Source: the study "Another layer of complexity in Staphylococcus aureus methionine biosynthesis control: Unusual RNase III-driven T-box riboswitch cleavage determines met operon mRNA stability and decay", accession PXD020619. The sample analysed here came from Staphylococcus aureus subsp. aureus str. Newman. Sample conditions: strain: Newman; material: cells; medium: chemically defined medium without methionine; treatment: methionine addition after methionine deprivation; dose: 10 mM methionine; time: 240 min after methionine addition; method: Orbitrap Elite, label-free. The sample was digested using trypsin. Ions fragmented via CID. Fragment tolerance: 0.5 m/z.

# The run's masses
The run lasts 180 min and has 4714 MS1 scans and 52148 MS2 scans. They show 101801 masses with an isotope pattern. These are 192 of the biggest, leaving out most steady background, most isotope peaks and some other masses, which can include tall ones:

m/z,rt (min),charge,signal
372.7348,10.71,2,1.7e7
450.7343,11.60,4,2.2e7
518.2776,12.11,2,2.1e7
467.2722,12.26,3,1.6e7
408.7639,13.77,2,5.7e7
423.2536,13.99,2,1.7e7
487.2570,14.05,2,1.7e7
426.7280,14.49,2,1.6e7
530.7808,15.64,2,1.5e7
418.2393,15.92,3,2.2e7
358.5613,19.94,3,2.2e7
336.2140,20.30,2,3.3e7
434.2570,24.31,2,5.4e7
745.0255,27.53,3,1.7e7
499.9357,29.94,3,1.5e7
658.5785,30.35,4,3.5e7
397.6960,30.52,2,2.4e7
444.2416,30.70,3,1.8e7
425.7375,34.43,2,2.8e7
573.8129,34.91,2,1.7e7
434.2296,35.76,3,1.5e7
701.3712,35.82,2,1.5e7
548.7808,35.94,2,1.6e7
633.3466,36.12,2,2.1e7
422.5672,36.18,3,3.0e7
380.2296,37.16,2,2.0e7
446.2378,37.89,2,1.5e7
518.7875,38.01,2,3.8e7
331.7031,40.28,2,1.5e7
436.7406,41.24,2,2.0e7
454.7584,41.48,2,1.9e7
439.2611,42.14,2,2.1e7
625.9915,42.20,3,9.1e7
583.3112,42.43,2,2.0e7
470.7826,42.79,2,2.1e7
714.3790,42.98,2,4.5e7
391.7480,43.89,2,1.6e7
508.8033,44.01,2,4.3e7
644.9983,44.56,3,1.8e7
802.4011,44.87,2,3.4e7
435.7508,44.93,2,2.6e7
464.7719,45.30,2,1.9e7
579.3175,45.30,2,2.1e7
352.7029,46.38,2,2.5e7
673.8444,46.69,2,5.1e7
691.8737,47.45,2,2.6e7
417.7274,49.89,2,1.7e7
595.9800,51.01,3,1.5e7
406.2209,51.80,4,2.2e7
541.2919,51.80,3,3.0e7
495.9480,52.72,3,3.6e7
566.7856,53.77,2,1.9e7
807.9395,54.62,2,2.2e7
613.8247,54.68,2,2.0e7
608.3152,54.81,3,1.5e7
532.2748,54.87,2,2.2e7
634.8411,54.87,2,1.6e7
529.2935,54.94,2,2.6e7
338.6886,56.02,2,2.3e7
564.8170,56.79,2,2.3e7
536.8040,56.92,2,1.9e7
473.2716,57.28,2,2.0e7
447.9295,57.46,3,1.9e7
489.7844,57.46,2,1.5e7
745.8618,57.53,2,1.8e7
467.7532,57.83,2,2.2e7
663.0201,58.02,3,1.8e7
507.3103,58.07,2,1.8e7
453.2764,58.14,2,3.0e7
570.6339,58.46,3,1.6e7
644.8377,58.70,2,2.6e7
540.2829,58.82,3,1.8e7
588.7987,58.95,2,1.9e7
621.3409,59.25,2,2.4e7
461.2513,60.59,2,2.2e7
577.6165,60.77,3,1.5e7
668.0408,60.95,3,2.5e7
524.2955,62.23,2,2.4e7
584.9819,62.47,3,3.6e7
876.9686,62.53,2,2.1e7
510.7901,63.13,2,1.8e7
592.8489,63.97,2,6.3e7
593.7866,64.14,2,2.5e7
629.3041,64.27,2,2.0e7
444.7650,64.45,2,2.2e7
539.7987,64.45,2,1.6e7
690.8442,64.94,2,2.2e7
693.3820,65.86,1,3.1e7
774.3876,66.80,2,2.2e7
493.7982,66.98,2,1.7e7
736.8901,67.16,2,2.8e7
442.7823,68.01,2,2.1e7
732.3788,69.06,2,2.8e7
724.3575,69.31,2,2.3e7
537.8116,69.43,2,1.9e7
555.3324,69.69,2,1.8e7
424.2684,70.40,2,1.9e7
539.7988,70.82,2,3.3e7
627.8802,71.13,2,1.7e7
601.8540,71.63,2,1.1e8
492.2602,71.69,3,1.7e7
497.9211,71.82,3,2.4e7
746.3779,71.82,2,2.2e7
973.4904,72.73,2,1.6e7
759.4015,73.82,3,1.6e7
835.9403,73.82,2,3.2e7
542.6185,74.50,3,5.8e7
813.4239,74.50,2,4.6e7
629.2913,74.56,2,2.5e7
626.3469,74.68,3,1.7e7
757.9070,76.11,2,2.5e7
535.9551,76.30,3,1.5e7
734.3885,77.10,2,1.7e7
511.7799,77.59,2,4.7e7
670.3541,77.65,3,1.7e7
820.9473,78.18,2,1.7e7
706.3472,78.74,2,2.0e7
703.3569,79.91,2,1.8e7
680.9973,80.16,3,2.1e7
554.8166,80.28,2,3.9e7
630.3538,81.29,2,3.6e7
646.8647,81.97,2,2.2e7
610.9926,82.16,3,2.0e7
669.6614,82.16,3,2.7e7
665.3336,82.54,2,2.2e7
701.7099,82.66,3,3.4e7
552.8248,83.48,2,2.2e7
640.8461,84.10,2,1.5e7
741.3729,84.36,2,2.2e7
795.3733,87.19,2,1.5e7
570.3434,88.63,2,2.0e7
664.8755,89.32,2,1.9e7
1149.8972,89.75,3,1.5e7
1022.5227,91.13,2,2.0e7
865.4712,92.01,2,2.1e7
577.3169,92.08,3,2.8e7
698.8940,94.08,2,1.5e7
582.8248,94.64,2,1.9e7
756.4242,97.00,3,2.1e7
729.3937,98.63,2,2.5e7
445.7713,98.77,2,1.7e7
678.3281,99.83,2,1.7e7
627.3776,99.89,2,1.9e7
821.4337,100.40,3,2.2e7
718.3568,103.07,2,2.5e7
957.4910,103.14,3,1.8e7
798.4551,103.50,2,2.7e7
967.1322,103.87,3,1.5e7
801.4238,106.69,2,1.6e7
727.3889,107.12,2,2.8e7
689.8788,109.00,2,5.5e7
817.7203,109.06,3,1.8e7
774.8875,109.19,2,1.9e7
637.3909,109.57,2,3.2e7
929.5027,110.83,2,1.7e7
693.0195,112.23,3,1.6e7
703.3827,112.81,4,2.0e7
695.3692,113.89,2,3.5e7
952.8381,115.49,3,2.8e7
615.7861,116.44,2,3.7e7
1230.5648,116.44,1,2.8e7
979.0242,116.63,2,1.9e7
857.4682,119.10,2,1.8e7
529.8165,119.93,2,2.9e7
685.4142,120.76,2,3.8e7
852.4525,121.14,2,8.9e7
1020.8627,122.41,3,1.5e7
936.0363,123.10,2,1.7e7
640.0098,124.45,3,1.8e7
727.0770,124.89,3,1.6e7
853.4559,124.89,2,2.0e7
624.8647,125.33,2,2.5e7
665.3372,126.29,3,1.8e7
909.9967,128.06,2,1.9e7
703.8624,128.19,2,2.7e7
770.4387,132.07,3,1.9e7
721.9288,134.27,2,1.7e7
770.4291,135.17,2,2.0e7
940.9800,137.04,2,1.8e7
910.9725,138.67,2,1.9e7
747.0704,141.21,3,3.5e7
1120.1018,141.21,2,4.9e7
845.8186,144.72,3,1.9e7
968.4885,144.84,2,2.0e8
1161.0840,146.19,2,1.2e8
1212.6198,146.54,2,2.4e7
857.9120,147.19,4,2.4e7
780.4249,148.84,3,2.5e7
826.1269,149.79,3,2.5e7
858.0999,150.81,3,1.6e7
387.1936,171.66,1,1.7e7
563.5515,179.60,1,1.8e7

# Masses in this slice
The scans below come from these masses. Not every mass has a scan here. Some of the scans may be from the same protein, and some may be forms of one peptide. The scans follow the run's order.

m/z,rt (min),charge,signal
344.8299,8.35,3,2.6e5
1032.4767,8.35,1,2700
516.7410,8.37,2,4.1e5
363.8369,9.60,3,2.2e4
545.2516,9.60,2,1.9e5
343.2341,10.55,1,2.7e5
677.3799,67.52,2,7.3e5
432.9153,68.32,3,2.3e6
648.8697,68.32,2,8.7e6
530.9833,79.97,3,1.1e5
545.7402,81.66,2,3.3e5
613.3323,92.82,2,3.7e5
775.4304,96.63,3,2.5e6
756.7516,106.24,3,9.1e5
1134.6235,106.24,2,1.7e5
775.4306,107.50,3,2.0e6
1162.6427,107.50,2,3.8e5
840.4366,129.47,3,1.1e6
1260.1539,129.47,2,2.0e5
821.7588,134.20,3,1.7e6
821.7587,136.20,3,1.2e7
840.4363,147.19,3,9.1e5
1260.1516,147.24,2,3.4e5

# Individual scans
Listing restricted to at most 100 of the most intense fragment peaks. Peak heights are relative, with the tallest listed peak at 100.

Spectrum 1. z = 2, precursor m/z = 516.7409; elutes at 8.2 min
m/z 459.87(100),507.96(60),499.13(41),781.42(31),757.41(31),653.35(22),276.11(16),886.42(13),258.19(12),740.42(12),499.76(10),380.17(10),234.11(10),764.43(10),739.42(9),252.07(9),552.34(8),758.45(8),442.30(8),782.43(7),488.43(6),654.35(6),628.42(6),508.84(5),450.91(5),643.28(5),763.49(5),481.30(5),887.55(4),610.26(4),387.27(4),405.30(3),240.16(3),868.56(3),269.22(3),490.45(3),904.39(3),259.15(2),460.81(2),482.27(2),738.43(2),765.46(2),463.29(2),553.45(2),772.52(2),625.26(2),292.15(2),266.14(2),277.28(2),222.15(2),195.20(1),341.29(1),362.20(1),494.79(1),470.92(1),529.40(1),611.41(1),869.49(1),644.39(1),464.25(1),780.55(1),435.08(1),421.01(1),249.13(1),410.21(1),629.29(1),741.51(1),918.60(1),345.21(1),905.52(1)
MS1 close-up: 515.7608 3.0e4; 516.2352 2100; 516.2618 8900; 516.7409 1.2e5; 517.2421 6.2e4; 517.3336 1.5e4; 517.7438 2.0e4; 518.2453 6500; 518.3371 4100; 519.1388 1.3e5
Call: GGHQTFEEK (99%)
Protein: 5-methyltetrahydropteroyltriglutamate--homocysteine methyltransferase (metE, A6QE38)
Peak labels:
234.11: b3-H2O
252.07: b3
258.19: y2-H2O
276.11: y2
380.17: b4
387.27: y3-H2O
405.30: y3
459.87: y7 2+
481.30: b5
488.43: y8 2+
507.96: precursor-H2O 2+
552.34: y4
553.45: y4 isotope
610.26: b6-H2O
611.41: b6-H2O isotope
628.42: b6
629.29: b6 isotope
653.35: y5
654.35: y5 isotope
739.42: b7-H2O
740.42: b7-NH3
741.51: b7-NH3 isotope
757.41: b7
758.45: b7 isotope
763.49: y6-H2O
764.43: y6-NH3
765.46: y6-NH3 isotope
781.42: y6
782.43: y6 isotope
886.42: b8
887.55: b8 isotope

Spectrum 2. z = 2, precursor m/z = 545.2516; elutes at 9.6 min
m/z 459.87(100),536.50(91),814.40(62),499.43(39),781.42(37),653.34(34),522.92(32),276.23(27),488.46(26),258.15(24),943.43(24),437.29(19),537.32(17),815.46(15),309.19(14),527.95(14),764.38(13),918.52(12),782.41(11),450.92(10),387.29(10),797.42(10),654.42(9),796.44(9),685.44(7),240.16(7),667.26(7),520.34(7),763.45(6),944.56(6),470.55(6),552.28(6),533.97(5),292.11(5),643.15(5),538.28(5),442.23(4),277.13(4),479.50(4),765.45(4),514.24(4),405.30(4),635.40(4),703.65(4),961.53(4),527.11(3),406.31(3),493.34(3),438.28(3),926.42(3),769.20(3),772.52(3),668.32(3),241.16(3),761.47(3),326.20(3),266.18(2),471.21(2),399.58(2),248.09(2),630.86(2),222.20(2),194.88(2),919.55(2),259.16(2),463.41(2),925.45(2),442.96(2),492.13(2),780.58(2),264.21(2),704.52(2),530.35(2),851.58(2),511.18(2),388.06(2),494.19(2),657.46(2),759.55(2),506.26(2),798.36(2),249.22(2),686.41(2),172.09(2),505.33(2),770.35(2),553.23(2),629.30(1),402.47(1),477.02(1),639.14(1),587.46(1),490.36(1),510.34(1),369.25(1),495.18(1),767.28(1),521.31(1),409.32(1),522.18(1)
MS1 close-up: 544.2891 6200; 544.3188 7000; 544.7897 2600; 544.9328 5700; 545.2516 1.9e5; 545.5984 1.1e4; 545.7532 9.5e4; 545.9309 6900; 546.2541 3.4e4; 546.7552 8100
Compared with scan 1, the neutral mass is about 57.02 Da heavier. Shared peaks include scan 1's y2, y3, y4, y5, y6, y7 2+ and y8 2+. Shifted by that mass: scan 1's b3 to 309.19, b4 to 437.29, b6 to 685.44, b7 to 814.40, b8 to 943.43.
Call: [Carbamidomethyl]-GGHQTFEEK (90%)
Protein: 5-methyltetrahydropteroyltriglutamate--homocysteine methyltransferase (metE, A6QE38)
Peak labels:
258.15: y2-H2O
276.23: y2
309.19: b3
387.29: y3-H2O
405.30: y3
437.29: b4
438.28: b4 isotope
450.92: y7-H2O 2+
459.87: y7 2+
488.46: y8 2+
520.34: b5-H2O
536.50: precursor-H2O 2+
552.28: y4
553.23: y4 isotope
635.40: y5-H2O
653.34: y5
654.42: y5 isotope
667.26: b6-H2O
685.44: b6
686.41: b6 isotope
763.45: y6-H2O
764.38: y6-NH3
765.45: y6-NH3 isotope
781.42: y6
782.41: y6 isotope
796.44: b7-H2O
797.42: b7-NH3
798.36: b7-NH3 isotope
814.40: b7
815.46: b7 isotope
918.52: y7
919.55: y7 isotope
925.45: b8-H2O
926.42: b8-NH3
943.43: b8
944.56: b8 isotope

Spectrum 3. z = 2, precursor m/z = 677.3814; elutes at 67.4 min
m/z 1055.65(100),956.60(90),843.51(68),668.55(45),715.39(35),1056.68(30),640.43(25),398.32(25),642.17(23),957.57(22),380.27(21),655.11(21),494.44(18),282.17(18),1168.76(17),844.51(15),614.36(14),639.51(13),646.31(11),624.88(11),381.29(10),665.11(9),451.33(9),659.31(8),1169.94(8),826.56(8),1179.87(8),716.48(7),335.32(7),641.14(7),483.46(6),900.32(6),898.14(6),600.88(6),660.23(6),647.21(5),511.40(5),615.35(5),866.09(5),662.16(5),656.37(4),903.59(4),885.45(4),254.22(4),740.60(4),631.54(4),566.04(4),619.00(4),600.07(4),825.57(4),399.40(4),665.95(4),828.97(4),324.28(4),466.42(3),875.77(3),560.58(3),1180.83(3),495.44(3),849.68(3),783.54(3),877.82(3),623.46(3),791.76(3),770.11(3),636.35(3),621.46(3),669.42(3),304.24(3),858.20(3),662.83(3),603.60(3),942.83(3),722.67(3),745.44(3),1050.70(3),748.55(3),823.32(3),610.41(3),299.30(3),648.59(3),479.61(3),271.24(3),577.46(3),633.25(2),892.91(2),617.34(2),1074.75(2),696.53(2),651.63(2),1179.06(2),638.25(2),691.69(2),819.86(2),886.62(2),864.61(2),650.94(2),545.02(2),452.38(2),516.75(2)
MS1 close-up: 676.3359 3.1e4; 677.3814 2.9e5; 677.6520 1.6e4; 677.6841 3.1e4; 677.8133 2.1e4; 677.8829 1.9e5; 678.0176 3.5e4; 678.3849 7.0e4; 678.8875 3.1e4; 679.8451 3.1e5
Call: K[Carbamidomethyl]LVIQTYFER (45%); or [Carbamidomethyl]-KLVIQTYFER (40%)
Protein: 5-methyltetrahydropteroyltriglutamate--homocysteine methyltransferase (metE, A6QE38)
Peak labels, taking the likeliest candidate:
271.24: a2
282.17: b2-NH3
299.30: b2
304.24: y2
380.27: b3-H2O
398.32: b3
399.40: b3 isotope
451.33: y3
452.38: y3 isotope
483.46: a4
494.44: b4-NH3
495.44: b4-NH3 isotope
511.40: b4
614.36: y4
615.35: y4 isotope
621.46: b5-H2O
639.51: b5
668.55: precursor-H2O 2+
715.39: y5
716.48: y5 isotope
740.60: b6
825.57: y6-H2O
826.56: y6-NH3
843.51: y6
844.51: y6 isotope
903.59: b7
956.60: y7
957.57: y7 isotope
1050.70: b8
1055.65: y8
1056.68: y8 isotope
1168.76: y9
1169.94: y9 isotope
1179.87: b9
1180.83: b9 isotope

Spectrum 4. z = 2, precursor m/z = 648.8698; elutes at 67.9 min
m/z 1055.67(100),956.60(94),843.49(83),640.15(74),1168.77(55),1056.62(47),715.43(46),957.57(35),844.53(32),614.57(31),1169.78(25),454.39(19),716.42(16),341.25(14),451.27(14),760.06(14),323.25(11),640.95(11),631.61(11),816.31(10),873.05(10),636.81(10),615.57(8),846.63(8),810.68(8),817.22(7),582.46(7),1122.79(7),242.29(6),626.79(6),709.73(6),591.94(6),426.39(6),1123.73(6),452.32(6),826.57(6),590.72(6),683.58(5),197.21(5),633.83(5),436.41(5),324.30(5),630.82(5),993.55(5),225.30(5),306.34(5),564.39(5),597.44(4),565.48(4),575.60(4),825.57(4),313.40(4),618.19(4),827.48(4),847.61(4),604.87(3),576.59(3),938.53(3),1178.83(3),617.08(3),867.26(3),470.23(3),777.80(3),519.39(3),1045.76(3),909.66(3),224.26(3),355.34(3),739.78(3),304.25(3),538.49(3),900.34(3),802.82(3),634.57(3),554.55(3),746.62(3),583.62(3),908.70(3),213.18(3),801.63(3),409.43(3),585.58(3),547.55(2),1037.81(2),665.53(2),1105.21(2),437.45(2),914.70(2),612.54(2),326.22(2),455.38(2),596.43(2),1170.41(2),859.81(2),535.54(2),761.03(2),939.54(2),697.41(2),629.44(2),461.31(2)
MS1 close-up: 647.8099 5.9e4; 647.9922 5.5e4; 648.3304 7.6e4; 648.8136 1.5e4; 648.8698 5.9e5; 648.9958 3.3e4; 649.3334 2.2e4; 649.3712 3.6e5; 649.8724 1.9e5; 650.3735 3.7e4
Call: KLVIQTYFER (99%)
Protein: 5-methyltetrahydropteroyltriglutamate--homocysteine methyltransferase (metE, A6QE38)
Peak labels:
224.26: b2-H2O
225.30: b2-NH3
242.29: b2
304.25: y2
313.40: a3
323.25: b3-H2O
341.25: b3
426.39: a4
436.41: b4-H2O
451.27: y3
452.32: y3 isotope
454.39: b4
455.38: b4 isotope
554.55: a5
564.39: b5-H2O
582.46: b5
583.62: b5 isotope
596.43: y4-H2O
614.57: y4
615.57: y4 isotope
640.15: precursor-H2O 2+
665.53: b6-H2O
683.58: b6
697.41: y5-H2O
715.43: y5
716.42: y5 isotope
825.57: y6-H2O
843.49: y6
844.53: y6 isotope
846.63: b7
847.61: b7 isotope
938.53: y7-H2O
956.60: y7
957.57: y7 isotope
1055.67: y8
1056.62: y8 isotope
1122.79: b9
1123.73: b9 isotope
1168.77: y9
1169.78: y9 isotope

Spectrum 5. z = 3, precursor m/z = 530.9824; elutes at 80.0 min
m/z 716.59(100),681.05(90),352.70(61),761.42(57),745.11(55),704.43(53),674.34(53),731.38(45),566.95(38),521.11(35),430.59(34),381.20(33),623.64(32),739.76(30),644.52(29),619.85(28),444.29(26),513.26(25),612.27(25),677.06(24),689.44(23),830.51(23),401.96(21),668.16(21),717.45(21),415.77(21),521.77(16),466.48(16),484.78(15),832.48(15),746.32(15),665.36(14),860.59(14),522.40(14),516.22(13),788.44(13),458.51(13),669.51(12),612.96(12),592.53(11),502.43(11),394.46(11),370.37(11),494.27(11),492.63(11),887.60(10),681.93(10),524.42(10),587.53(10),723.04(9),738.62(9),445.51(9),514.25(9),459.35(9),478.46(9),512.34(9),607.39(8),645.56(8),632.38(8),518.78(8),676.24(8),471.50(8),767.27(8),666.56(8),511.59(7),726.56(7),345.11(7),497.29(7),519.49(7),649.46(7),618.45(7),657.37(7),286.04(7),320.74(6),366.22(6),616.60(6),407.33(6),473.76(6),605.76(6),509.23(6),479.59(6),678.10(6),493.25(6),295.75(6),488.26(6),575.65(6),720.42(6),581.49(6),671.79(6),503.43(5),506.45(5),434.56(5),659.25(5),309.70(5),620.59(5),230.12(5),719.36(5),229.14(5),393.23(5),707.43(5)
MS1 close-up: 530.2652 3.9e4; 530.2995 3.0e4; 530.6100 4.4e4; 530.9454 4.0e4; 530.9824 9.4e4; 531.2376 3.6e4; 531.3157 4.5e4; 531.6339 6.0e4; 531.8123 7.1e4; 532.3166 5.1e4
Call: VNAHPVIVGPITFVK (99%)
Protein: 5-methyltetrahydropteroyltriglutamate--homocysteine methyltransferase (metE, A6QE38)
Peak labels:
352.70: y6 2+
366.22: b7 2+
381.20: y7 2+
393.23: y3
415.77: b8 2+
444.29: b9 2+
494.27: y4
607.39: y5
618.45: b6
689.44: y13 2+
704.43: y6
723.04: b14 2+
731.38: b7
761.42: y7
830.51: b8
860.59: y8
887.60: b9

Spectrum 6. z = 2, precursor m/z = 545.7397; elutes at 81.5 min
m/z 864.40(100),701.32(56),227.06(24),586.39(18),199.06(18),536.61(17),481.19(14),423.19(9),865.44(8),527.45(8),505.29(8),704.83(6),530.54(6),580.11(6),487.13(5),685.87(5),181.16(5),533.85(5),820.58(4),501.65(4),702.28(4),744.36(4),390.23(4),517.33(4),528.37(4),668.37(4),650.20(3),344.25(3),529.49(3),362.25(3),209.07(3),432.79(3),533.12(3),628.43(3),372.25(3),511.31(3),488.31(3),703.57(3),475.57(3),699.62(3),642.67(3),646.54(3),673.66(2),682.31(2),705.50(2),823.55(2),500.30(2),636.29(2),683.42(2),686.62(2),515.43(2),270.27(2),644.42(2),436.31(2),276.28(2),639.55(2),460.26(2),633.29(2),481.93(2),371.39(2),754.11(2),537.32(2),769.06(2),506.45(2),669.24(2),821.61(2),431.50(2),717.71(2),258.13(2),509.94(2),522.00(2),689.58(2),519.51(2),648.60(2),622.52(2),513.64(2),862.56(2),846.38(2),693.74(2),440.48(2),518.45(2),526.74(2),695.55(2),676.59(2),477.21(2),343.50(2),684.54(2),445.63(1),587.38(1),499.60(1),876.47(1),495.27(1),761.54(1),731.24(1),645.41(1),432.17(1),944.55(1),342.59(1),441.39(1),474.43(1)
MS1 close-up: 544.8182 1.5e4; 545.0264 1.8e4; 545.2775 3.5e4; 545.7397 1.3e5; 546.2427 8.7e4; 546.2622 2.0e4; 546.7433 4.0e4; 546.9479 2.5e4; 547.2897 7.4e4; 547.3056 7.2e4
Call: [Delta:H(2)C(2)]-EAYDYFEK (60%); or something unlisted (40%)
Protein: 5-methyltetrahydropteroyltriglutamate--homocysteine methyltransferase (metE, A6QE38), if the peptide is right
Peak labels:
199.06: a2
209.07: b2-H2O
227.06: b2
362.25: a3
372.25: b3-H2O
390.23: b3
423.19: y3
487.13: b4-H2O
505.29: b4
506.45: b4 isotope
536.61: precursor-H2O 2+
586.39: y4
587.38: y4 isotope
650.20: b5-H2O
668.37: b5
669.24: b5 isotope
701.32: y5
702.28: y5 isotope
864.40: y6
865.44: y6 isotope

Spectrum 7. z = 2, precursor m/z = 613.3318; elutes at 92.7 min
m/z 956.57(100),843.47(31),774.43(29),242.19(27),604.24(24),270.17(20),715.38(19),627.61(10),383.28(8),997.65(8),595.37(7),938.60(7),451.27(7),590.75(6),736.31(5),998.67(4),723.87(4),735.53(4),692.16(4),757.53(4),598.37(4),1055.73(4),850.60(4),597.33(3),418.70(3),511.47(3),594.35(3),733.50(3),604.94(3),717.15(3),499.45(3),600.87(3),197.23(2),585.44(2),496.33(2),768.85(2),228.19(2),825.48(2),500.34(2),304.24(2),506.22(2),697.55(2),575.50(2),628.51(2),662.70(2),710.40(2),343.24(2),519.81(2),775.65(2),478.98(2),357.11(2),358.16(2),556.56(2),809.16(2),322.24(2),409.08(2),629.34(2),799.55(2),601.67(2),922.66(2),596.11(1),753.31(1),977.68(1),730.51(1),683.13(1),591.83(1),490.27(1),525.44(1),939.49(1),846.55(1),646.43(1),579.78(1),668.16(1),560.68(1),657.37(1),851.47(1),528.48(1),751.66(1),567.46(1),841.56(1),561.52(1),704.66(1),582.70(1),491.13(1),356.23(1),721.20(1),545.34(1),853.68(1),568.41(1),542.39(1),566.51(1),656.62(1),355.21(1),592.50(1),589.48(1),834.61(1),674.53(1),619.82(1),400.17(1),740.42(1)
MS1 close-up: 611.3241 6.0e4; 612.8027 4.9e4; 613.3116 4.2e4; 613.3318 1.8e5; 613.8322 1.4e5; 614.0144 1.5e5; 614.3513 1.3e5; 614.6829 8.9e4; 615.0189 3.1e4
Against scan 4, this peptide measures about 71.08 Da lighter. The peaks in common include scan 4's y2, y3, y5, y6, y7 and y8. Shifted by that mass: that scan's b3 to 270.17 (b2 here), b4 to 383.28 (b3 here), b5 to 511.47 (b4 here).
Call: [Carbamidomethyl]-LVIQTYFER (85%); or something unlisted (15%)
Protein: 5-methyltetrahydropteroyltriglutamate--homocysteine methyltransferase (metE, A6QE38)
Peak labels:
242.19: a2
270.17: b2
304.24: y2
383.28: b3
451.27: y3
511.47: b4
594.35: b5-H2O
595.37: b5-NH3
597.33: y4-NH3
604.24: precursor-H2O 2+
715.38: y5
757.53: b6-H2O
825.48: y6-H2O
843.47: y6
938.60: y7-H2O
956.57: y7
1055.73: y8

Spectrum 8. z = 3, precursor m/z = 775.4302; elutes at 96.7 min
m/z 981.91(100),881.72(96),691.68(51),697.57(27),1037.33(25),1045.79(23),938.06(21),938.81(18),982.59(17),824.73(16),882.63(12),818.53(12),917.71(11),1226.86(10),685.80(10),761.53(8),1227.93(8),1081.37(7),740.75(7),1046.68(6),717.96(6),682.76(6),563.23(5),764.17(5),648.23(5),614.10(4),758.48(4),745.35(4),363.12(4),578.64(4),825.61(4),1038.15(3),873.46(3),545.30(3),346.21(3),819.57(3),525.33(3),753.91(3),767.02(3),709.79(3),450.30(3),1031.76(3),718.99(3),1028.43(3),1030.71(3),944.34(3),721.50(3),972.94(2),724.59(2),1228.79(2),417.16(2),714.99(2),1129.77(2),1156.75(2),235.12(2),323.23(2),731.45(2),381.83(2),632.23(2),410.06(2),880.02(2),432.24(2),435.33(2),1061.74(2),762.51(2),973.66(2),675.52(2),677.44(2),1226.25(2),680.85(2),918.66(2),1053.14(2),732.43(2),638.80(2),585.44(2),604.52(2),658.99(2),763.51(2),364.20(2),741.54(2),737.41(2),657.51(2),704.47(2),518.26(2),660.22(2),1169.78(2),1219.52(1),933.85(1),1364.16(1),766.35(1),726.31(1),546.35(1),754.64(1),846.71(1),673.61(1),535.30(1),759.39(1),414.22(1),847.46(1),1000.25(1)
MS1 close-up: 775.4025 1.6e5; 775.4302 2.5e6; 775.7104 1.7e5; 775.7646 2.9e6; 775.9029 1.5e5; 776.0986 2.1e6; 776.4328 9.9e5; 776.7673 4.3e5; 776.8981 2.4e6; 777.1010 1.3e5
Call: no confident match

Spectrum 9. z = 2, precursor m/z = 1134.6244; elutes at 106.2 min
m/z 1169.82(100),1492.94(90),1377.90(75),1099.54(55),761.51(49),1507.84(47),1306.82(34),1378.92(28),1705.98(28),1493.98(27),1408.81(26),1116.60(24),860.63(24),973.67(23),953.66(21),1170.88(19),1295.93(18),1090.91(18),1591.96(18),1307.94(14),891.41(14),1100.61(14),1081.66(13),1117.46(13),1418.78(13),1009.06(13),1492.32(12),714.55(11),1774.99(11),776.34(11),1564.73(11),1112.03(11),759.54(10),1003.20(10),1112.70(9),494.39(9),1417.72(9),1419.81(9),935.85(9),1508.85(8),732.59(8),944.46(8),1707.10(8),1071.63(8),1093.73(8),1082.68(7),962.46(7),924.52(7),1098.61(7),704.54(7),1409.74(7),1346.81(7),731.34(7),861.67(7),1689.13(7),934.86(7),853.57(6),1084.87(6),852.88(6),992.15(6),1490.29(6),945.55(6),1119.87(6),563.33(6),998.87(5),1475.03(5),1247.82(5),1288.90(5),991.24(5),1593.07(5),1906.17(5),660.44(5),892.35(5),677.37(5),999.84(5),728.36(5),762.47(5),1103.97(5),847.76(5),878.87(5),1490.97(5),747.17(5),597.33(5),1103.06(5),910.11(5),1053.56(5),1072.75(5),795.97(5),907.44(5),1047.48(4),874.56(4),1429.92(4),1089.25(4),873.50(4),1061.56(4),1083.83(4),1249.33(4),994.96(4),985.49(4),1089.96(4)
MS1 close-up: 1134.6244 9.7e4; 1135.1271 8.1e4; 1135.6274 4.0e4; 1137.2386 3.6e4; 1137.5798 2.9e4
Compared with scan 5, this peptide measures about 677.31 Da heavier. Shared peaks include that scan's y4, y6, y7 and y8. Moved by the same mass: that scan's b7 to 1408.81 (b13 here), b8 to 1507.84 (b14 here), b9 to 1564.73 (b15 here).
Call: YAQSLNVN[Deamidated]AHPVIVGPITFVK (99%)
Protein: 5-methyltetrahydropteroyltriglutamate--homocysteine methyltransferase (metE, A6QE38)
Peak labels:
494.39: y4
563.33: b5
660.44: b6-NH3
677.37: b6
704.54: y6
747.17: y14 2+
759.54: b7-NH3
761.51: y7
762.47: y7 isotope
776.34: b7
853.57: y16 2+
860.63: y8
861.67: y8 isotope
873.50: b8-H2O
874.56: b8-NH3
891.41: b8
892.35: b8 isotope
910.11: y17 2+
944.46: b9-H2O
953.66: y18 2+
962.46: b9
973.67: y9
1071.63: a10
1081.66: b10-H2O
1099.54: b10
1100.61: b10 isotope
1169.82: y11
1170.88: y11 isotope
1288.90: y12-H2O
1306.82: y12
1307.94: y12 isotope
1377.90: y13
1378.92: y13 isotope
1408.81: b13
1409.74: b13 isotope
1492.94: y14
1493.98: y14 isotope
1507.84: b14
1508.85: b14 isotope
1564.73: b15
1591.96: y15
1593.07: y15 isotope
1705.98: y16
1707.10: y16 isotope
1774.99: b17
1906.17: y18

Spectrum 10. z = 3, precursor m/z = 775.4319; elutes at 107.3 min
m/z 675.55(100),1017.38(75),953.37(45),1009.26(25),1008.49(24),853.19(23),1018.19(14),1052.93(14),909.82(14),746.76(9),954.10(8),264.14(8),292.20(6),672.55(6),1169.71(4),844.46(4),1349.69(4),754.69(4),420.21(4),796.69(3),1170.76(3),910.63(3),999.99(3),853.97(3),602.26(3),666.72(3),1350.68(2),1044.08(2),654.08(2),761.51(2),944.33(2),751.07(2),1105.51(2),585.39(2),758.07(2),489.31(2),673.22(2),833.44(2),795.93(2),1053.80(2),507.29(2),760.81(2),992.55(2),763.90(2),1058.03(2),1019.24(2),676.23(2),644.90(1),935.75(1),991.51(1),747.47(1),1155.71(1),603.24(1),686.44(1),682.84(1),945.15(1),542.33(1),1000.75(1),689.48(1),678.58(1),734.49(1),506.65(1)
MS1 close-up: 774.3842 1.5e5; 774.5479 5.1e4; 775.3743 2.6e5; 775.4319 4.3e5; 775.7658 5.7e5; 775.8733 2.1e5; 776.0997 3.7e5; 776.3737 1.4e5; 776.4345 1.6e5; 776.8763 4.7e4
Against scan 9, the neutral mass is about 56.04 Da heavier. Shared peaks include that scan's y7, y11, y14 2+, y16 2+, y17 2+ and y18 2+.
Call: [Carbamidomethyl]-YAQSLNVNAHPVIVGPITFVK (90%)
Protein: 5-methyltetrahydropteroyltriglutamate--homocysteine methyltransferase (metE, A6QE38)
Peak labels:
264.14: a2
292.20: b2
420.21: b3
585.39: y11 2+
602.26: b5-H2O
603.24: b5-H2O isotope
654.08: y12 2+
746.76: y14 2+
761.51: y7
853.19: y16 2+
909.82: y17 2+
953.37: y18 2+
1008.49: y19-H2O 2+ or y19-NH3 2+
1017.38: y19 2+
1052.93: y20 2+
1169.71: y11
1170.76: y11 isotope

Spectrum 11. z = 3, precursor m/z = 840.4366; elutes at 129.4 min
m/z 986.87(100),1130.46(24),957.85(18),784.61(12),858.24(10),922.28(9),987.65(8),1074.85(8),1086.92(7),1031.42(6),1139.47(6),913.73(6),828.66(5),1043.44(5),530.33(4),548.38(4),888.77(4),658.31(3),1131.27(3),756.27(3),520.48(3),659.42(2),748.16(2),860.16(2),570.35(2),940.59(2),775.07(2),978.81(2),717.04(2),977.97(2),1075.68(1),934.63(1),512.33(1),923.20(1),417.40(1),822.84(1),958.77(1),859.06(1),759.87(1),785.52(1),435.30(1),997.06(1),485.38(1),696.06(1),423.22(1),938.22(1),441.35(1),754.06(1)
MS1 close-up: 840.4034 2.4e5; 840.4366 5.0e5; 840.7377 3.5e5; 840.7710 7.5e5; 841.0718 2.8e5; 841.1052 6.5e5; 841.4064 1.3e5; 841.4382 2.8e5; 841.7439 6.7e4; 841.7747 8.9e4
Call: FLSSLPVGGIGLDFVH[Carbamidomethyl]DNGYNLK (15%); or FLSSLPVGGLGLDFVH[Carbamidomethyl]DNGYNLK (15%); or something unlisted (70%)
Protein: 5-methyltetrahydropteroyltriglutamate--homocysteine methyltransferase (metE, A6QE38), if the peptide is right
Peak labels, taking the likeliest candidate:
530.33: b5-H2O
548.38: b5
658.31: y18 3+
858.24: b9
859.06: b9 isotope
860.16: y15 2+
888.77: y16 2+
986.87: y18 2+
1043.44: y19 2+
1086.92: y20 2+
1130.46: b21 2+ or y21 2+

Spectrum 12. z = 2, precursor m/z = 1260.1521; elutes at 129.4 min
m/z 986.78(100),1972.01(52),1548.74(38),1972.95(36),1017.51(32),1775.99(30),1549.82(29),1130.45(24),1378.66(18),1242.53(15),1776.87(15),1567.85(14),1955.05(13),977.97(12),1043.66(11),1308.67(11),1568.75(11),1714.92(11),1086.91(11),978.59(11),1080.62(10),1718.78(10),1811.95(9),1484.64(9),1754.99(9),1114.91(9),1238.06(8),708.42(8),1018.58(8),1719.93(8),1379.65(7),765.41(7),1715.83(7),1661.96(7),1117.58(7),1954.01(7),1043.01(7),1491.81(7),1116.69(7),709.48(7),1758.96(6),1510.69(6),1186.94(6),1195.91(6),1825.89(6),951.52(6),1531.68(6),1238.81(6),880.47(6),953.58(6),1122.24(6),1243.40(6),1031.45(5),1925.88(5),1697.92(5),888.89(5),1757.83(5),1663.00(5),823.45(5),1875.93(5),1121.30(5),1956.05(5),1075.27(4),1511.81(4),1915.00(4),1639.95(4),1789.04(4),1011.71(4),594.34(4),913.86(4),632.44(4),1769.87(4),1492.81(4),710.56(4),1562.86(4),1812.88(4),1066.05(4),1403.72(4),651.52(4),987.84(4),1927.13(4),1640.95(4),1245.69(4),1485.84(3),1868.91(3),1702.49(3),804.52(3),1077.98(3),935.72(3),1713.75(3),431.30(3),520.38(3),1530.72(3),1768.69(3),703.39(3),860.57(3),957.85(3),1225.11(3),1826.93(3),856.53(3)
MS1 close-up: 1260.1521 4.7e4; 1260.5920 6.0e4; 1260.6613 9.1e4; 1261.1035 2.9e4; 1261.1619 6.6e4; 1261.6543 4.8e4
Call: not identified

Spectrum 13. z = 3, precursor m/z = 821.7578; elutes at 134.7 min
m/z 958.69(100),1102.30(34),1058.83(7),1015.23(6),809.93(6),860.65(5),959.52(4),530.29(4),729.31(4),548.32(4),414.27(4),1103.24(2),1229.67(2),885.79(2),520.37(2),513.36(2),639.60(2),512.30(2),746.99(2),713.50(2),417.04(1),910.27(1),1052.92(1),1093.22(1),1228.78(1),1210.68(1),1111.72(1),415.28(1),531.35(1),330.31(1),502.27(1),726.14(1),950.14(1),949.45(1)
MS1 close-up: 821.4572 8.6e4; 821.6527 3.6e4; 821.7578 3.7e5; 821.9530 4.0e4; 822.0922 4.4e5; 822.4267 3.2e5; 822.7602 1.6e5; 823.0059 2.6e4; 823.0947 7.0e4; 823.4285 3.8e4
Call: FLSSLPVGGIGLDFVHDN[Deamidated]GYNLK (35%); or FLSSLPVGGLGLDFVHDN[Deamidated]GYNLK (35%); or FLSSLPVGGIGLDFVHDNGYN[Deamidated]LK (5%); or something unlisted (25%)
Protein: 5-methyltetrahydropteroyltriglutamate--homocysteine methyltransferase (metE, A6QE38), if the peptide is right
Peak labels, taking the likeliest candidate:
548.32: b5
860.65: y16 2+
958.69: y18 2+
1015.23: y19 2+
1058.83: y20 2+
1102.30: y21 2+

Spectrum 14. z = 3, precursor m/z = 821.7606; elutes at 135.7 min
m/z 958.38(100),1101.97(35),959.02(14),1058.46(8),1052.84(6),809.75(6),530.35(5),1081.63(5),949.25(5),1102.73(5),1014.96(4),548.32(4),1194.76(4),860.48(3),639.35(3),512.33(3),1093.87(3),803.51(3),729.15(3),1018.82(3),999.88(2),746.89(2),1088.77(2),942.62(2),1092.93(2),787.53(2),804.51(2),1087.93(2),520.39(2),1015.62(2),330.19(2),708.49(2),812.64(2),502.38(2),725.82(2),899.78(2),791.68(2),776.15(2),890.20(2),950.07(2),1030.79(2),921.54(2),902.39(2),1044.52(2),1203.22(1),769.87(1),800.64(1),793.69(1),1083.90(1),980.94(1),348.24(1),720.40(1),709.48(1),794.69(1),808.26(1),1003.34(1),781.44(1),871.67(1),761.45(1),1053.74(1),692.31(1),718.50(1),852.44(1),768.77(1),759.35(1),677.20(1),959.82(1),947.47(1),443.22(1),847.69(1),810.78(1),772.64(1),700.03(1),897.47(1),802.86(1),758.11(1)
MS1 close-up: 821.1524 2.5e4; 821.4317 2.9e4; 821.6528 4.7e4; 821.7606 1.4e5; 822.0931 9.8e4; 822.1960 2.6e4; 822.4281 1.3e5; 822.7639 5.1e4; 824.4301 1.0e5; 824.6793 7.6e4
Call: FLSSLPVGGIGLDFVHDN[Deamidated]GYNLK (55%); or FLSSLPVGGIGLDFVHDNGYN[Deamidated]LK (20%); or FLSSLPVGGLGLDFVHDNGYN[Deamidated]LK (20%)
Protein: 5-methyltetrahydropteroyltriglutamate--homocysteine methyltransferase (metE, A6QE38)
Peak labels, taking the likeliest candidate:
548.32: b5
746.89: y13 2+
803.51: y14 2+
860.48: y16 2+
958.38: y18 2+
1014.96: y19 2+
1058.46: y20 2+
1101.97: y21 2+

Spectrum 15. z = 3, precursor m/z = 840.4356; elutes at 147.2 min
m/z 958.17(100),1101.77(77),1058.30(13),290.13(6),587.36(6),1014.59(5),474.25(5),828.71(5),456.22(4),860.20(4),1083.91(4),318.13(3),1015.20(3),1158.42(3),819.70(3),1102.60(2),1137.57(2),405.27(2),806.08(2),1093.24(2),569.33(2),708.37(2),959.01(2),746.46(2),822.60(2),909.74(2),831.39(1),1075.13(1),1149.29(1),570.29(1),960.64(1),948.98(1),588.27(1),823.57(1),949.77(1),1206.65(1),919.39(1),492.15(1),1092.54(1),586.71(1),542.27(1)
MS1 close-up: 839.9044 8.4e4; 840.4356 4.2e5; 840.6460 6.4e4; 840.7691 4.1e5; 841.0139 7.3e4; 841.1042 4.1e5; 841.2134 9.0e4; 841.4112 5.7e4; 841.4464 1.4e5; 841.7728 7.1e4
Call: [Carbamidomethyl]-FLSSLPVGGIGLDFVHDNGYNLK (40%); or [Carbamidomethyl]-FLSSLPVGGLGLDFVHDNGYNLK (40%); or something unlisted (20%)
Protein: 5-methyltetrahydropteroyltriglutamate--homocysteine methyltransferase (metE, A6QE38)
Peak labels, taking the likeliest candidate:
290.13: a2
318.13: b2
405.27: b3
474.25: b4-H2O
587.36: b5-H2O
588.27: b5-H2O isotope
860.20: y16 2+
958.17: y18 2+
1014.59: y19 2+
1058.30: y20 2+
1101.77: y21 2+
1158.42: y22 2+

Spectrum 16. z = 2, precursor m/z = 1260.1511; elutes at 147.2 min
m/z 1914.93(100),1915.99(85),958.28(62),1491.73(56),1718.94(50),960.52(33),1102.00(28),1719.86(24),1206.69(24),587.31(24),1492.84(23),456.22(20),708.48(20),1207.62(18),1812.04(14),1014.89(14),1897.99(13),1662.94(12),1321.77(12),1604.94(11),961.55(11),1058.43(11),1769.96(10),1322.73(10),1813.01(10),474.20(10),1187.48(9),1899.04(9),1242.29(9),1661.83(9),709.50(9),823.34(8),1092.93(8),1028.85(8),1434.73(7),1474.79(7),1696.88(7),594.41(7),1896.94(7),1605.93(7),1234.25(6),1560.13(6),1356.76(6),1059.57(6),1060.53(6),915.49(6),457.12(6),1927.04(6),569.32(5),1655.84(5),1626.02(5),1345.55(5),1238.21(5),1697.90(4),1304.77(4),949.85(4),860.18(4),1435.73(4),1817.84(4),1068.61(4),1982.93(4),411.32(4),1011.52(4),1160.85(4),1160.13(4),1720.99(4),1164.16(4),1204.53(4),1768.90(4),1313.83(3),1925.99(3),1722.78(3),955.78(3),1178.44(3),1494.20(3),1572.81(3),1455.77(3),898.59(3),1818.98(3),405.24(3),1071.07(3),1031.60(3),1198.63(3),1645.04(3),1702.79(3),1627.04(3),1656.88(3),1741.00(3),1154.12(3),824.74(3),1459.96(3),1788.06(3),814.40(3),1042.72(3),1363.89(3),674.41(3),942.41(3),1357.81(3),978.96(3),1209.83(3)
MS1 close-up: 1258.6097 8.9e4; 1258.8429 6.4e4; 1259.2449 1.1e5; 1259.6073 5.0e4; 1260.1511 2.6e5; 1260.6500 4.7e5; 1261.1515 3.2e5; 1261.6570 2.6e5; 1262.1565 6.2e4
Call: [Carbamidomethyl]-FLSSLPVGGIGLDFVHDNGYNLK (35%); or [Carbamidomethyl]-FLSSLPVGGLGLDFVHDNGYNLK (35%); or something unlisted (30%)
Protein: 5-methyltetrahydropteroyltriglutamate--homocysteine methyltransferase (metE, A6QE38), if the peptide is right
Peak labels, taking the likeliest candidate:
405.24: b3
474.20: b4-H2O
587.31: b5-H2O
594.41: y5
674.41: a6
708.48: y6
709.50: y6 isotope
823.34: y7
860.18: y16 2+
915.49: b9
958.28: y18 2+
960.52: y8
961.55: y8 isotope
1014.89: y19 2+
1058.43: y20 2+
1059.57: y9
1102.00: y21 2+
1187.48: b22 2+
1198.63: b12
1206.69: y10
1207.62: y10 isotope
1304.77: y11-NH3
1313.83: b13
1321.77: y11
1322.73: y11 isotope
1434.73: y12
1435.73: y12 isotope
1474.79: y13-NH3
1491.73: y13
1492.84: y13 isotope
1604.94: y14
1605.93: y14 isotope
1661.83: y15
1696.88: b16
1697.90: b16 isotope
1718.94: y16
1719.86: y16 isotope
1812.04: b17
1813.01: b17 isotope
1897.99: y18-NH3
1899.04: y18-NH3 isotope
1914.93: y18
1915.99: y18 isotope
1925.99: b18

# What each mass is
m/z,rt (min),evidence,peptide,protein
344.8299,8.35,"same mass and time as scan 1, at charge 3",GGHQTFEEK,metE
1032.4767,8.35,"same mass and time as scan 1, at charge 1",GGHQTFEEK,metE
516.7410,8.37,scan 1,GGHQTFEEK,metE
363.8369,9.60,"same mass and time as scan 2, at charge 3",[Carbamidomethyl]-GGHQTFEEK,metE
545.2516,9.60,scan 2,[Carbamidomethyl]-GGHQTFEEK,metE
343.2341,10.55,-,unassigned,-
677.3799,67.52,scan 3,K[Carbamidomethyl]LVIQTYFER (site uncertain),metE
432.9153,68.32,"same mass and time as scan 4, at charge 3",KLVIQTYFER,metE
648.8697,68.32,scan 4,KLVIQTYFER,metE
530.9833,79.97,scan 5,VNAHPVIVGPITFVK,metE
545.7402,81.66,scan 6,[Delta:H(2)C(2)]-EAYDYFEK (uncertain),"metE, if the peptide is right"
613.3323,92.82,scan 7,[Carbamidomethyl]-LVIQTYFER,metE
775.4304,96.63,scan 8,unassigned,-
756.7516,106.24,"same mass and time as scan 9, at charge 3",YAQSLNVN[Deamidated]AHPVIVGPITFVK,metE
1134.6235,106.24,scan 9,YAQSLNVN[Deamidated]AHPVIVGPITFVK,metE
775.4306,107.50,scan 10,[Carbamidomethyl]-YAQSLNVNAHPVIVGPITFVK,metE
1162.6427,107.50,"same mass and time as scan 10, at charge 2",[Carbamidomethyl]-YAQSLNVNAHPVIVGPITFVK,metE
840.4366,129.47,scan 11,FLSSLPVGGIGLDFVH[Carbamidomethyl]DNGYNLK (only a guess),"metE, if the peptide is right"
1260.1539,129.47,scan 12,unassigned,-
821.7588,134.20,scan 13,FLSSLPVGGIGLDFVHDN[Deamidated]GYNLK (only a guess),"metE, if the peptide is right"
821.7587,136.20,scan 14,FLSSLPVGGIGLDFVHDN[Deamidated]GYNLK (site uncertain),metE
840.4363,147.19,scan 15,[Carbamidomethyl]-FLSSLPVGGIGLDFVHDNGYNLK (I or L uncertain),metE
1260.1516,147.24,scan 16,[Carbamidomethyl]-FLSSLPVGGIGLDFVHDNGYNLK (only a guess),"metE, if the peptide is right"

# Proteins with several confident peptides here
- Scans 1, 2, 3, 4, 5, 7, 9, 10, 14 and 15: 6 peptides of 5-methyltetrahydropteroyltriglutamate--homocysteine methyltransferase (metE, A6QE38). These scans cover residues 143-163, 167-175, 232-241 and 246-268 of its 742 residues. Scans 6, 11, 13 and 16 may belong here too.